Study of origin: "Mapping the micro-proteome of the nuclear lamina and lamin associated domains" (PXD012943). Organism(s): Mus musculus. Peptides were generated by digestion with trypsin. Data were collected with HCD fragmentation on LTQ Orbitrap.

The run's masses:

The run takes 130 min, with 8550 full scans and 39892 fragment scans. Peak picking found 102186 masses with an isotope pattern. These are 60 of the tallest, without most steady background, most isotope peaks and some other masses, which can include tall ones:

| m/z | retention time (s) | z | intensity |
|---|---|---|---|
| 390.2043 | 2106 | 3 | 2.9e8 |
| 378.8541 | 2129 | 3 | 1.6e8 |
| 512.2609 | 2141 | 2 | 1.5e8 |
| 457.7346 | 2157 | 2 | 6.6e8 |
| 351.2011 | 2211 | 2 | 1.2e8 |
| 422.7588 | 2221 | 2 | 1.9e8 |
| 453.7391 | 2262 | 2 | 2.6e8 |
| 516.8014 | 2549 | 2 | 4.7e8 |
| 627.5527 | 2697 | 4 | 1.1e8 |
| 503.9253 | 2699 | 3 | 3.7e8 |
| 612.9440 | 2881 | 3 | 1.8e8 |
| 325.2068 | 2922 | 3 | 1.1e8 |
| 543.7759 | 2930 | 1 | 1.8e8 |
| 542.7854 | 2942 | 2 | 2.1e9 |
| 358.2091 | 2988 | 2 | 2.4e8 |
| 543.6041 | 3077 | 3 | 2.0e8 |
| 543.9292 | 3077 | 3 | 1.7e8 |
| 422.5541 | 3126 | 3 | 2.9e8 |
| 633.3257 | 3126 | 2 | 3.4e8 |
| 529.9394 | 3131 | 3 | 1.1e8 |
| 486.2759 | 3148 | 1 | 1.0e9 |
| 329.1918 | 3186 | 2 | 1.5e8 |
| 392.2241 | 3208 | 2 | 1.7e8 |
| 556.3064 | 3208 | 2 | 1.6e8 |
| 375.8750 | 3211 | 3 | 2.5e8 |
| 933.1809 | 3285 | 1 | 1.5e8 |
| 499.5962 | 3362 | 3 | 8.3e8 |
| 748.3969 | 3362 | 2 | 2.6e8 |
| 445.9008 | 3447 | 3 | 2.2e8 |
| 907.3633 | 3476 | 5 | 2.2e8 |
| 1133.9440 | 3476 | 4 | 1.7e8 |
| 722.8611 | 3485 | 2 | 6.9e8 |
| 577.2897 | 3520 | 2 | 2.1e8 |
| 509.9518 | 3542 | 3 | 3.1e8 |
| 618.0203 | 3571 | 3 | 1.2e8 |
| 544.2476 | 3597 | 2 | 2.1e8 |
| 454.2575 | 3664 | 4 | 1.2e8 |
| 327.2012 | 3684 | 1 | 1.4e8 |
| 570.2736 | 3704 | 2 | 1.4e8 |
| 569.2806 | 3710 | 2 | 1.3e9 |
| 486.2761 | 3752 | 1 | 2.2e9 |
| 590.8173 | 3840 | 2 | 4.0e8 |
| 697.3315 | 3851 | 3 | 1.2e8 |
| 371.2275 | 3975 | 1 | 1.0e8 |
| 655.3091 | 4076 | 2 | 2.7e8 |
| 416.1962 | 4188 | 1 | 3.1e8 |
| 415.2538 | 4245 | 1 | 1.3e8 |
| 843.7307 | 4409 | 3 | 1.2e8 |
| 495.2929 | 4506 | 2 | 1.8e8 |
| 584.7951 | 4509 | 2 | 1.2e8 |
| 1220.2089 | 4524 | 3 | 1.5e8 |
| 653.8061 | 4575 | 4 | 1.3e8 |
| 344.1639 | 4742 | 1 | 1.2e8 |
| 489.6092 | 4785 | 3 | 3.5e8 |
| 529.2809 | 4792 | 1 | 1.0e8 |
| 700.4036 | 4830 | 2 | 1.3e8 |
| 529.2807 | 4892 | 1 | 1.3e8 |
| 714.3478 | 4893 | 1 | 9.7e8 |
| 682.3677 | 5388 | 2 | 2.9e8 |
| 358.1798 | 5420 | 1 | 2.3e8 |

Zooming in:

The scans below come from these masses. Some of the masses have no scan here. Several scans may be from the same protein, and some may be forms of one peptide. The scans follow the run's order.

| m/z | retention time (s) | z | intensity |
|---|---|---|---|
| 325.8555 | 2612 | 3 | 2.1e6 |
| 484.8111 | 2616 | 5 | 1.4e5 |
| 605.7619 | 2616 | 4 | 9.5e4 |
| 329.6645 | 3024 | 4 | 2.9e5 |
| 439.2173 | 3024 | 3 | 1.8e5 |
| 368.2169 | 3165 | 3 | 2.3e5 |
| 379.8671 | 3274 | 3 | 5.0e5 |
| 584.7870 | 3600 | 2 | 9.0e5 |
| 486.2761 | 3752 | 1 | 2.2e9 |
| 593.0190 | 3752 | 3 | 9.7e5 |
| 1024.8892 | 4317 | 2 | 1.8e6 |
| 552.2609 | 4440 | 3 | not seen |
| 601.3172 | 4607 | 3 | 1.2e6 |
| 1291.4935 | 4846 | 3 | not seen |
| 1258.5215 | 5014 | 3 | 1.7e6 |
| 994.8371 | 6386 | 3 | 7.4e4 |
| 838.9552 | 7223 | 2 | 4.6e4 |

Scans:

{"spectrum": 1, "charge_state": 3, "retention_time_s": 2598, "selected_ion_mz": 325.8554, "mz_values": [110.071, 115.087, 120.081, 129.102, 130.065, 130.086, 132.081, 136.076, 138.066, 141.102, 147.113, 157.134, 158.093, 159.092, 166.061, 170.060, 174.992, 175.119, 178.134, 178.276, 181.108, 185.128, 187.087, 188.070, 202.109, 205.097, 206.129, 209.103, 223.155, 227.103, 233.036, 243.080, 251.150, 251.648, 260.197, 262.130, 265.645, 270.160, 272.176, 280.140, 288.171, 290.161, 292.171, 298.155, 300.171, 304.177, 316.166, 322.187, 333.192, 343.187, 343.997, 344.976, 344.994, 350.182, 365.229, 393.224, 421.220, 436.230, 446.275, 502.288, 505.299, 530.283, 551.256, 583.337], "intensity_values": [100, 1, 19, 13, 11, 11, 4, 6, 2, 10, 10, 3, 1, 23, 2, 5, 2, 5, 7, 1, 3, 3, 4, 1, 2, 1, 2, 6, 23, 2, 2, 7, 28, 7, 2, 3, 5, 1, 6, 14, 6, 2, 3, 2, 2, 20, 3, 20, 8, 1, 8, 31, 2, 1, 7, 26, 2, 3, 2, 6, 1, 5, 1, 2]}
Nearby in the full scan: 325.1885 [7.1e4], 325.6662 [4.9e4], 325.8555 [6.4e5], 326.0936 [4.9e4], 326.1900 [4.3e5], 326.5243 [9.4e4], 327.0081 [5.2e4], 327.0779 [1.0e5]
Candidate peptides:
1) HLAAHLWK [firm]
Source protein: FERM, ARHGEF and pleckstrin domain-containing protein 1 (Farp1, F8VPU2)
Annotated peaks: {"110.071": "H immonium", "129.102": "y1-H2O", "130.086": "y1-NH3", "147.113": "y1", "157.134": "int LA-CO", "159.092": "W immonium", "181.108": "int AH-CO", "185.128": "int LA", "209.103": "int AH", "223.155": "a2", "251.150": "b2", "265.645": "b5++", "272.176": "int LW-CO", "280.140": "int AAH", "292.171": "y4++", "300.171": "int LW", "304.177": "b3-H2O", "316.166": "y2-NH3", "322.187": "b3", "333.192": "y2", "365.229": "a4", "393.224": "b4", "446.275": "y3", "502.288": "a5", "530.283": "b5", "583.337": "y4"}

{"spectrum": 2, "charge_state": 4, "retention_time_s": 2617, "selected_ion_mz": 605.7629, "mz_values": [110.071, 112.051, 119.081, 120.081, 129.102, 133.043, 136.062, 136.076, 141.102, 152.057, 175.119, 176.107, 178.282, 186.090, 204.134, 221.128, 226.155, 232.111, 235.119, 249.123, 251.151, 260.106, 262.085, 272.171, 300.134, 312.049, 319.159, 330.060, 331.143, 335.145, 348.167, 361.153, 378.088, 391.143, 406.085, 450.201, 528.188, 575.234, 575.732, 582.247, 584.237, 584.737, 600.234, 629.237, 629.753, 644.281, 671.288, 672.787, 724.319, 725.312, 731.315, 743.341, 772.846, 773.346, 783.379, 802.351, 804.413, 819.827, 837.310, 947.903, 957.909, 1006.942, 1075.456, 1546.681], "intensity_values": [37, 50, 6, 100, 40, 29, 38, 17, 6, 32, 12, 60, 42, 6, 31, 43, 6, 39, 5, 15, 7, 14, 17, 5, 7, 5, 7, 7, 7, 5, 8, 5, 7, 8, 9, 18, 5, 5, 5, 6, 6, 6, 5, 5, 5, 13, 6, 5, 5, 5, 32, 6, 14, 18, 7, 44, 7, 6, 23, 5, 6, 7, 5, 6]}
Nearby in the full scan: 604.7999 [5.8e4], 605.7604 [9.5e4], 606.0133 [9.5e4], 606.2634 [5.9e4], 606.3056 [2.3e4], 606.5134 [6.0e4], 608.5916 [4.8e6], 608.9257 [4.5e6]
Candidate peptides:
1) FTC[+57.0215]VAC[+57.0215]HPKEDC[+57.0215]IASGHMDGK [firm]
Source protein: WD repeat-containing protein 75 (Wdr75, Q3U821)
Annotated peaks: {"110.071": "H immonium", "120.081": "F immonium", "129.102": "y1-H2O", "133.043": "C(cam) immonium", "204.134": "y2", "221.128": "a2", "249.123": "b2", "319.159": "y3", "331.143": "int C[+57.0215]VA", "361.153": "int TC[+57.0215]V", "391.143": "b3-H2O", "450.201": "y4", "644.281": "y6", "724.319": "y13++", "731.315": "y7", "743.341": "int PKEDC[+57.0215]I", "772.846": "y14++", "773.346": "y14++ isotope", "802.351": "y8", "947.903": "y17-H2O++", "1075.456": "y10"}

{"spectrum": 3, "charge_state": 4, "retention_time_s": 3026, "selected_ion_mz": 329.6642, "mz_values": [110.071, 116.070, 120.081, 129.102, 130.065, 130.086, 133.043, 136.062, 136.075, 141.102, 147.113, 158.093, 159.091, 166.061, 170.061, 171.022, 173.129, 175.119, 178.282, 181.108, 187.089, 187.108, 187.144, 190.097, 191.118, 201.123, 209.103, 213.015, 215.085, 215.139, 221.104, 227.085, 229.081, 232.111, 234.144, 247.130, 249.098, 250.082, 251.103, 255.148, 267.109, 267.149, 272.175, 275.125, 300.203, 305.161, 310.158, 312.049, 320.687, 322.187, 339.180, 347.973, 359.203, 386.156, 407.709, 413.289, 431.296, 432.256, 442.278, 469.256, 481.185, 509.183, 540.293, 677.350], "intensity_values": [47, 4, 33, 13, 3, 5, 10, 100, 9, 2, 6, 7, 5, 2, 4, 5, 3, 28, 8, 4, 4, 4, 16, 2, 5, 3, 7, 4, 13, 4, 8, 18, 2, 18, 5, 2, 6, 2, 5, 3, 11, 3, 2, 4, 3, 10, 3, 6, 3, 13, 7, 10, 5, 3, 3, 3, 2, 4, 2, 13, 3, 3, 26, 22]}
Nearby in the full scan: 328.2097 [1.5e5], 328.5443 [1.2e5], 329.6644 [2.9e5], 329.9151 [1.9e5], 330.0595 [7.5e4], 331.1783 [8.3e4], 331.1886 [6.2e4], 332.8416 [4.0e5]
Candidate peptides:
1) IC[+57.0215]VEHHAFFR [firm]
Source protein: FERM, ARHGEF and pleckstrin domain-containing protein 1 (Farp1, F8VPU2)
Annotated peaks: {"110.071": "H immonium", "120.081": "F immonium", "133.043": "C(cam) immonium", "158.093": "y1-NH3", "175.119": "y1", "305.161": "y2-NH3", "322.187": "y2", "339.180": "y5++", "407.709": "y6++", "469.256": "y3", "540.293": "y4", "677.350": "y5"}

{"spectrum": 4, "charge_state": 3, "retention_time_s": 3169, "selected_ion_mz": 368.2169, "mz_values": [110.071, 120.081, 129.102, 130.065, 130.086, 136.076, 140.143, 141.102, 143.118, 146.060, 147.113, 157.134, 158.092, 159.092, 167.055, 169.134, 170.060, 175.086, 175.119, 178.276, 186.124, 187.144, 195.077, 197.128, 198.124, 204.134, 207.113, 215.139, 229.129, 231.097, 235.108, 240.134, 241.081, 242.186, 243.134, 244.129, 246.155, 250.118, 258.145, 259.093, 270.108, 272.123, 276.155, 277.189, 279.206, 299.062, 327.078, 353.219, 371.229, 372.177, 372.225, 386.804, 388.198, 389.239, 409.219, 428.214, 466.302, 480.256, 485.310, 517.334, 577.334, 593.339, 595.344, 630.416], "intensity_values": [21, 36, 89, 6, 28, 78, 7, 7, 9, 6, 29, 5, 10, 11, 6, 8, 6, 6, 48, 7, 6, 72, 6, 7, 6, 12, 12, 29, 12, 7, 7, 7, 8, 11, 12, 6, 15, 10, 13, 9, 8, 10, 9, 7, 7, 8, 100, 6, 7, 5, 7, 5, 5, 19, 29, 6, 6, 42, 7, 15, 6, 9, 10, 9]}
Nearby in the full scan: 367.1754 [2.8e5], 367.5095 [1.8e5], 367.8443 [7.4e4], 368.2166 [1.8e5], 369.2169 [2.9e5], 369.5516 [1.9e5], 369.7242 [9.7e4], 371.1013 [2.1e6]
Candidate peptides:
1) TLEEIKLEK [firm]
Source protein: Zinc finger CCCH domain-containing protein 11A (Zc3h11a, Q6NZF1)
Annotated peaks: {"129.102": "y1-H2O", "130.086": "y1-NH3", "147.113": "y1", "187.144": "a2", "197.128": "b2-H2O", "215.139": "b2", "258.145": "y2-H2O", "276.155": "y2", "371.229": "y3-H2O", "372.177": "int LEE", "389.239": "y3", "517.334": "y4", "630.416": "y5"}

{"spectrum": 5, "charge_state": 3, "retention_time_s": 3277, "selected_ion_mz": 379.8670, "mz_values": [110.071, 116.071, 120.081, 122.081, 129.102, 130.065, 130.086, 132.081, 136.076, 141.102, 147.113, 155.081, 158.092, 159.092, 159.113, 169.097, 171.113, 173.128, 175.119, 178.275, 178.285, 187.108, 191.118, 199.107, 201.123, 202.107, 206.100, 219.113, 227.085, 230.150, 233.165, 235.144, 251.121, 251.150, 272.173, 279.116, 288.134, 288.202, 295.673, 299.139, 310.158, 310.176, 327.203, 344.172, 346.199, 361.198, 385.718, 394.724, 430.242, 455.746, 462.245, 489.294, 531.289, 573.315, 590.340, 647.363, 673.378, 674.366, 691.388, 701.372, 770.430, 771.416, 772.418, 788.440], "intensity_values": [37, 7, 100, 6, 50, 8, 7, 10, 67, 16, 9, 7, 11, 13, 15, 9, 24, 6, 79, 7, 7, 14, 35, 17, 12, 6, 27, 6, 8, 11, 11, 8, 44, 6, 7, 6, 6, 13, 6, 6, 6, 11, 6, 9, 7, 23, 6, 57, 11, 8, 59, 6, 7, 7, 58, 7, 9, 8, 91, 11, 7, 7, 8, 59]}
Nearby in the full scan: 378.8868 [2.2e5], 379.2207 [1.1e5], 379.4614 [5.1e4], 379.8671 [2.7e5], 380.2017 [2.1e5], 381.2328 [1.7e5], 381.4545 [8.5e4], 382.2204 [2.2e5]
Candidate peptides:
1) MFAPTKTWR [firm]
Source protein: Large ribosomal subunit protein uL4 (Rpl4, Q9D8E6)
Annotated peaks: {"120.081": "F immonium", "141.102": "int AP-CO", "158.092": "y1-NH3", "159.092": "W immonium", "169.097": "int AP", "171.113": "int PT-CO", "175.119": "y1", "191.118": "int FA-CO", "199.107": "int PT", "219.113": "int FA", "230.150": "int TK", "251.121": "a2", "279.116": "b2", "288.134": "int TW", "295.673": "y4++", "327.203": "int PTK", "344.172": "y2-NH3", "346.199": "y5++", "361.198": "y2", "385.718": "y6-H2O++", "394.724": "y6++", "430.242": "y7++", "462.245": "y3", "573.315": "y4-NH3", "590.340": "y4", "673.378": "y5-H2O", "674.366": "y5-NH3", "691.388": "y5", "770.430": "y6-H2O", "771.416": "y6-NH3", "788.440": "y6"}

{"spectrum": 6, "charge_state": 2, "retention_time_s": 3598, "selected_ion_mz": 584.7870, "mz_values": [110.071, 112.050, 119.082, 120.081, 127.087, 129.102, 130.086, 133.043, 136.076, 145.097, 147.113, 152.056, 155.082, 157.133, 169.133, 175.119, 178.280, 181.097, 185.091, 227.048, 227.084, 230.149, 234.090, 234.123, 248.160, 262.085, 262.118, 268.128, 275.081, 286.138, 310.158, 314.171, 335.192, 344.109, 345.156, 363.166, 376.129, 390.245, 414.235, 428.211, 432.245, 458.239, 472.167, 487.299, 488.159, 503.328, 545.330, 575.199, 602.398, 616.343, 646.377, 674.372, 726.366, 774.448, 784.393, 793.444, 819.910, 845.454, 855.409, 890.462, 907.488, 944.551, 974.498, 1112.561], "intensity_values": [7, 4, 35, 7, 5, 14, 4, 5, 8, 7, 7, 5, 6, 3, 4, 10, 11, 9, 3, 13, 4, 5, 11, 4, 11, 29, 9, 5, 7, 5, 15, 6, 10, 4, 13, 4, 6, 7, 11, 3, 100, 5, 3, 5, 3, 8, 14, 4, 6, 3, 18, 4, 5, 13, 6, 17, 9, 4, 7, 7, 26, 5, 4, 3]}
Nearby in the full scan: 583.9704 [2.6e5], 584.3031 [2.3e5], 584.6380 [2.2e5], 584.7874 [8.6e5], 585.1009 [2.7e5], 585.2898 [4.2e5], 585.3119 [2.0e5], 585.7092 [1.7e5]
Candidate peptides:
1) TC[+57.0215]NFTLPSTK [firm]
Source protein: WD repeat-containing protein 75 (Wdr75, Q3U821)
Annotated peaks: {"120.081": "F immonium", "129.102": "y1-H2O", "130.086": "y1-NH3", "133.043": "C(cam) immonium", "147.113": "y1", "185.091": "int PS", "230.149": "y2-H2O", "234.090": "a2", "234.123": "int NF-CO", "248.160": "y2", "262.085": "b2", "262.118": "int NF", "268.128": "int PST-H2O", "275.081": "int C[+57.0215]N", "286.138": "int PST", "335.192": "y3", "345.156": "int NFT-H2O", "363.166": "int NFT", "376.129": "b3", "414.235": "y4-H2O", "432.245": "y4", "545.330": "y5", "646.377": "y6", "793.444": "y7", "890.462": "y8-NH3", "907.488": "y8"}

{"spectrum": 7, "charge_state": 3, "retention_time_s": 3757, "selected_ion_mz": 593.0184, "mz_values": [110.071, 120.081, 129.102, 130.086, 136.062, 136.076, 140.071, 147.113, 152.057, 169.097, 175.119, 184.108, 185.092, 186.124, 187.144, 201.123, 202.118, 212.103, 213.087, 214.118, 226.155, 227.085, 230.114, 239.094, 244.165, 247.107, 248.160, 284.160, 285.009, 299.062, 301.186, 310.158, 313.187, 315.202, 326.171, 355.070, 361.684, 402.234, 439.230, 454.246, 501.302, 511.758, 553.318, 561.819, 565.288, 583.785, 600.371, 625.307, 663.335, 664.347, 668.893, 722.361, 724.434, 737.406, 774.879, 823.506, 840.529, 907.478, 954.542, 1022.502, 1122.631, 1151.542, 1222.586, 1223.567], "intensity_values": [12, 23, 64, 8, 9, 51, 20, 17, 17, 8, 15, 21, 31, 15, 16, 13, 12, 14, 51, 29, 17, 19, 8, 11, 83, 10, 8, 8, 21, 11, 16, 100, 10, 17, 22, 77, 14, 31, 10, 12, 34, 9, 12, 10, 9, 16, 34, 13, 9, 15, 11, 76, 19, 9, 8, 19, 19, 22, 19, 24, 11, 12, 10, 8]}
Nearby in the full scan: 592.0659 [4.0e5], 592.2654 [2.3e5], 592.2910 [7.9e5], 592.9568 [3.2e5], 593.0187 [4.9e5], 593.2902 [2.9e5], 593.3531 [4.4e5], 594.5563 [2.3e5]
Candidate peptides:
1) VNVKPSVVK[+226.0776]VVSAPK [good]
Source protein: Zinc finger CCCH domain-containing protein 11A (Zc3h11a, Q6NZF1)
Annotated peaks: {"129.102": "y1-H2O", "130.086": "y1-NH3", "147.113": "y1", "186.124": "a2", "214.118": "b2", "226.155": "y2-H2O", "244.165": "y2", "284.160": "int PSV", "313.187": "b3", "315.202": "y3", "402.234": "y4", "501.302": "y5", "553.318": "int VVK[+226.0776]", "600.371": "y6", "724.434": "b7", "823.506": "b8", "954.542": "y7"}

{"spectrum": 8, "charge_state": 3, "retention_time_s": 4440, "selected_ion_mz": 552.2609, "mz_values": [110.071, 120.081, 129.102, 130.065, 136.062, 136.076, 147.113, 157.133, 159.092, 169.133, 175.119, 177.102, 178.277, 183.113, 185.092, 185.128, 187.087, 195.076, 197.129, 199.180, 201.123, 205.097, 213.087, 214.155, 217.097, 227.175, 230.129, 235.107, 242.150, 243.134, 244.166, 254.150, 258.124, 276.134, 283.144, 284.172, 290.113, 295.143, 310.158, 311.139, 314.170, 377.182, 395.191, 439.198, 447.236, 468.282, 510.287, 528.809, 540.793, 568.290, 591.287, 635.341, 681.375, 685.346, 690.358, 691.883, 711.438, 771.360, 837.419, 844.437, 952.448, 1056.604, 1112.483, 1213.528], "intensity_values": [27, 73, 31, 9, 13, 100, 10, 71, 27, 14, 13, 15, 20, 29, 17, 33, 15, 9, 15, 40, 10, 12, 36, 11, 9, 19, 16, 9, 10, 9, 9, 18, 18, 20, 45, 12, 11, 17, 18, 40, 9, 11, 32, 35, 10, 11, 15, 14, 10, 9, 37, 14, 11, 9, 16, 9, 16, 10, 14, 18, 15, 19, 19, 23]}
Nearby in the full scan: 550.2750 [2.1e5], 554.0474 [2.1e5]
Candidate peptides:
1) AIAWTC[+57.0215]DFVGSYHK [firm]
Source protein: WD repeat-containing protein 75 (Wdr75, Q3U821)
Annotated peaks: {"110.071": "H immonium", "120.081": "F immonium", "129.102": "y1-H2O", "136.076": "Y immonium", "147.113": "y1", "157.133": "a2", "159.092": "W immonium", "185.128": "b2", "284.172": "y2", "447.236": "y3", "591.287": "y5", "690.358": "y6", "837.419": "y7", "952.448": "y8", "1112.483": "y9", "1213.528": "y10"}

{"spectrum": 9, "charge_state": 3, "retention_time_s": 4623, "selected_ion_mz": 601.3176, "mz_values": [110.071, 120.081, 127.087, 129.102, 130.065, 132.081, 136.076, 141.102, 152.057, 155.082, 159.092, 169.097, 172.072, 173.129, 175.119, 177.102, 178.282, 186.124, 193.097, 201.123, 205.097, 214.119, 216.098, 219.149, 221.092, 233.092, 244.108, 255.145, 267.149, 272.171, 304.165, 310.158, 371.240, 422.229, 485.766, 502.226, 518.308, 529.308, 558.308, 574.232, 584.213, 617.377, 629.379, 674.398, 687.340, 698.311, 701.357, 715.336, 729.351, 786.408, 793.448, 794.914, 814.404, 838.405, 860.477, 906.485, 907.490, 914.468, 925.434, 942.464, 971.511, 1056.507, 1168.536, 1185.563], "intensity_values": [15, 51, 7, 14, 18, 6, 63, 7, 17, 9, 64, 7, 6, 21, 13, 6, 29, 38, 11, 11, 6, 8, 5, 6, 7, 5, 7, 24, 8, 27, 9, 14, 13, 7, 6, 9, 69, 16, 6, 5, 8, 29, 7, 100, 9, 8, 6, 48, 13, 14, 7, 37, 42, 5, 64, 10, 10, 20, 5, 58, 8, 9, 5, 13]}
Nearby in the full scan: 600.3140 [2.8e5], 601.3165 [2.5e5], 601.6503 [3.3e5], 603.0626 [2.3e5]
Candidate peptides:
1) NVSREEVQWGVFVPR [firm]
Source protein: WD repeat-containing protein 75 (Wdr75, Q3U821)
Annotated peaks: {"120.081": "F immonium", "159.092": "W immonium", "175.119": "y1", "186.124": "y3++", "214.119": "b2", "244.108": "int WG", "255.145": "y2-NH3", "272.171": "y2", "304.165": "int GVF", "371.240": "y3", "422.229": "y7-NH3++", "502.226": "int SREE", "518.308": "y4", "617.377": "y5", "674.398": "y6", "687.340": "a6", "698.311": "b6-NH3", "715.336": "b6", "786.408": "y13-NH3++", "794.914": "y13++", "814.404": "b7", "860.477": "y7", "914.468": "a8", "925.434": "b8-NH3", "942.464": "b8", "971.511": "y8-NH3", "1168.536": "b10-NH3", "1185.563": "b10"}

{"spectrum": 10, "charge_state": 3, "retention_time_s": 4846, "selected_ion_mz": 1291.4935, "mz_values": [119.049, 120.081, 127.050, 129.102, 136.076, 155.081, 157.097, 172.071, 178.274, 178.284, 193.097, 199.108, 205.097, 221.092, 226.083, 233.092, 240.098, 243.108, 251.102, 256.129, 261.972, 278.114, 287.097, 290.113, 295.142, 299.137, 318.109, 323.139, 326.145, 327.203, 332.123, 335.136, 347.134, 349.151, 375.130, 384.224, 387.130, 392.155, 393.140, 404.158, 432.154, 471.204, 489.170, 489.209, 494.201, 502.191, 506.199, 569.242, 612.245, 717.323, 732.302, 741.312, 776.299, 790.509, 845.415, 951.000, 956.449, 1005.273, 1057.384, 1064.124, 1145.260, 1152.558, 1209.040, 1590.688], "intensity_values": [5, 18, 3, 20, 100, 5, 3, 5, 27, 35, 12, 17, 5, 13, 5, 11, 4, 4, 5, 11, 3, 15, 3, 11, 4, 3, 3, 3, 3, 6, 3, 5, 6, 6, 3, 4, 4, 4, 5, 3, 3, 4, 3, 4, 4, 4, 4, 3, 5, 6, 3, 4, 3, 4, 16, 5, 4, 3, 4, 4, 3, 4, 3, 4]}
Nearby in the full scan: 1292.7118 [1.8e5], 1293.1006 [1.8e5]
Candidate peptides: unknown

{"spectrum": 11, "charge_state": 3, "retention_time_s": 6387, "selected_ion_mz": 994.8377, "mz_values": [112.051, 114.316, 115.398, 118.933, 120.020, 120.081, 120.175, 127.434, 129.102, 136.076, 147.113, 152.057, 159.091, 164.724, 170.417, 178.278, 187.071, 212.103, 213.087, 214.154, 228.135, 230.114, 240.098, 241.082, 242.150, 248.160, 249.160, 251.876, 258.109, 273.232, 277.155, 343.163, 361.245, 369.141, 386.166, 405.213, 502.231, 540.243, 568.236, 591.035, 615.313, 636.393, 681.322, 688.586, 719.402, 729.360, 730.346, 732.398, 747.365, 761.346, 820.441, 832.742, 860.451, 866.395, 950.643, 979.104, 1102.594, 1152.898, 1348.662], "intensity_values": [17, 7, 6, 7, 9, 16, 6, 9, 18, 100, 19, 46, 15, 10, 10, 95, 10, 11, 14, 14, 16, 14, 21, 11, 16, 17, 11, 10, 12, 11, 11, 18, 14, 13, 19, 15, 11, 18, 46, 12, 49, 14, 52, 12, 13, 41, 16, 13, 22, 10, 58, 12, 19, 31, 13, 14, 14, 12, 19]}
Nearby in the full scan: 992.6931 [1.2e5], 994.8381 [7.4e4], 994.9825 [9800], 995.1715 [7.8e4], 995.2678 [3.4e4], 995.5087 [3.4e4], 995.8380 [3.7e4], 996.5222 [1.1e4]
Candidate peptides:
1) QLYNLDIIQQEYINDEGLTQTELTK [good]
Source protein: WD repeat-containing protein 75 (Wdr75, Q3U821)
Annotated peaks: {"129.102": "y1-H2O", "136.076": "Y immonium", "147.113": "y1", "214.154": "a2", "242.150": "b2", "248.160": "y2", "343.163": "int NLD", "361.245": "y3", "386.166": "int QQE", "405.213": "b3", "502.231": "b4-NH3", "615.313": "b5-NH3", "729.360": "b6-H2O", "730.346": "b6-NH3", "747.365": "b6", "820.441": "y7", "860.451": "b7", "1348.662": "y12"}

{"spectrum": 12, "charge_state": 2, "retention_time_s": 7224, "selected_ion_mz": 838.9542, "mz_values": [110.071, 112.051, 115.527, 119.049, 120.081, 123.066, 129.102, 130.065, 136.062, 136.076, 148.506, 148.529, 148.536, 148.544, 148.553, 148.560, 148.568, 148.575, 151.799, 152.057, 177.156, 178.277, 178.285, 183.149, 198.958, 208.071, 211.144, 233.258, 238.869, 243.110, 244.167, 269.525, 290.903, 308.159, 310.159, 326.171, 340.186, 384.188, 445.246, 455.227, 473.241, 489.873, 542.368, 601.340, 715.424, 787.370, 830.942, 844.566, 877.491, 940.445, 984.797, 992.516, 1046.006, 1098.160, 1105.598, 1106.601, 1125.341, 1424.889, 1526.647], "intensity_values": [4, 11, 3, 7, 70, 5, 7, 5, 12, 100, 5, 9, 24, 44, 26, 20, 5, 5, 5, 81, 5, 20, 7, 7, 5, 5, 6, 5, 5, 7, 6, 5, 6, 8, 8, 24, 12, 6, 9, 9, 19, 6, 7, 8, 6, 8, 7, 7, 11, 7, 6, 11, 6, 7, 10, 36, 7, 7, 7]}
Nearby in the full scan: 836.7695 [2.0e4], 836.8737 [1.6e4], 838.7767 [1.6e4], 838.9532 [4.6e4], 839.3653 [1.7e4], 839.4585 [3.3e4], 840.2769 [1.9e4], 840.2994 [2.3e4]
Candidate peptides:
1) [-17.0265]-QLTFVLDYINRSPK [firm]
Source protein: WD repeat-containing protein 75 (Wdr75, Q3U821)
Annotated peaks: {"120.081": "F immonium", "129.102": "y1-H2O", "136.076": "Y immonium", "244.167": "y2", "308.159": "b3-H2O", "326.171": "b3", "445.246": "a4", "455.227": "b4-H2O", "473.241": "b4", "601.340": "y5", "877.491": "y7", "992.516": "y8", "1105.598": "y9"}

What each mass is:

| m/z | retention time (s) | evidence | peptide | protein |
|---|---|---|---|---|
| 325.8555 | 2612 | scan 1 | HLAAHLWK | Farp1 |
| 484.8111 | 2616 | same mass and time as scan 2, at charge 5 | FTC[+57.0215]VAC[+57.0215]HPKEDC[+57.0215]IASGHMDGK | Wdr75 |
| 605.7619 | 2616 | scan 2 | FTC[+57.0215]VAC[+57.0215]HPKEDC[+57.0215]IASGHMDGK | Wdr75 |
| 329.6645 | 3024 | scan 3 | IC[+57.0215]VEHHAFFR | Farp1 |
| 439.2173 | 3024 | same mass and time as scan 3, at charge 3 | IC[+57.0215]VEHHAFFR | Farp1 |
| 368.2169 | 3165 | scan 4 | TLEEIKLEK | Zc3h11a |
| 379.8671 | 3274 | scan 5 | MFAPTKTWR | Rpl4 |
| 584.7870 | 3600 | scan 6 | TC[+57.0215]NFTLPSTK | Wdr75 |
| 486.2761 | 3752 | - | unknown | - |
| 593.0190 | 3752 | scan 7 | VNVKPSVVK[+226.0776]VVSAPK | Zc3h11a |
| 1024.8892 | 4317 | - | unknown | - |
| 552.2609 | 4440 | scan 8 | AIAWTC[+57.0215]DFVGSYHK | Wdr75 |
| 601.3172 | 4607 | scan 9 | NVSREEVQWGVFVPR | Wdr75 |
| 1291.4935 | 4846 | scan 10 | unknown | - |
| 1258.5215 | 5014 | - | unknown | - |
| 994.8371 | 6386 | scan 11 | QLYNLDIIQQEYINDEGLTQTELTK | Wdr75 |
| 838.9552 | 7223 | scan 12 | [-17.0265]-QLTFVLDYINRSPK | Wdr75 |

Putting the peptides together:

- Scans 1 and 3: 2 peptides of FERM, ARHGEF and pleckstrin domain-containing protein 1 (Farp1, F8VPU2). These scans cover residues 308-317 and 639-646 of its 1048 residues.
- Scans 2, 6, 8, 9, 11 and 12: 6 peptides of WD repeat-containing protein 75 (Wdr75, Q3U821). These scans cover residues 145-158, 187-196, 205-225, 367-391, 484-497 and 622-636 of its 830 residues.
- Scans 4 and 7: 2 peptides of Zinc finger CCCH domain-containing protein 11A (Zc3h11a, Q6NZF1). These scans cover residues 449-457 and 633-647 of its 792 residues.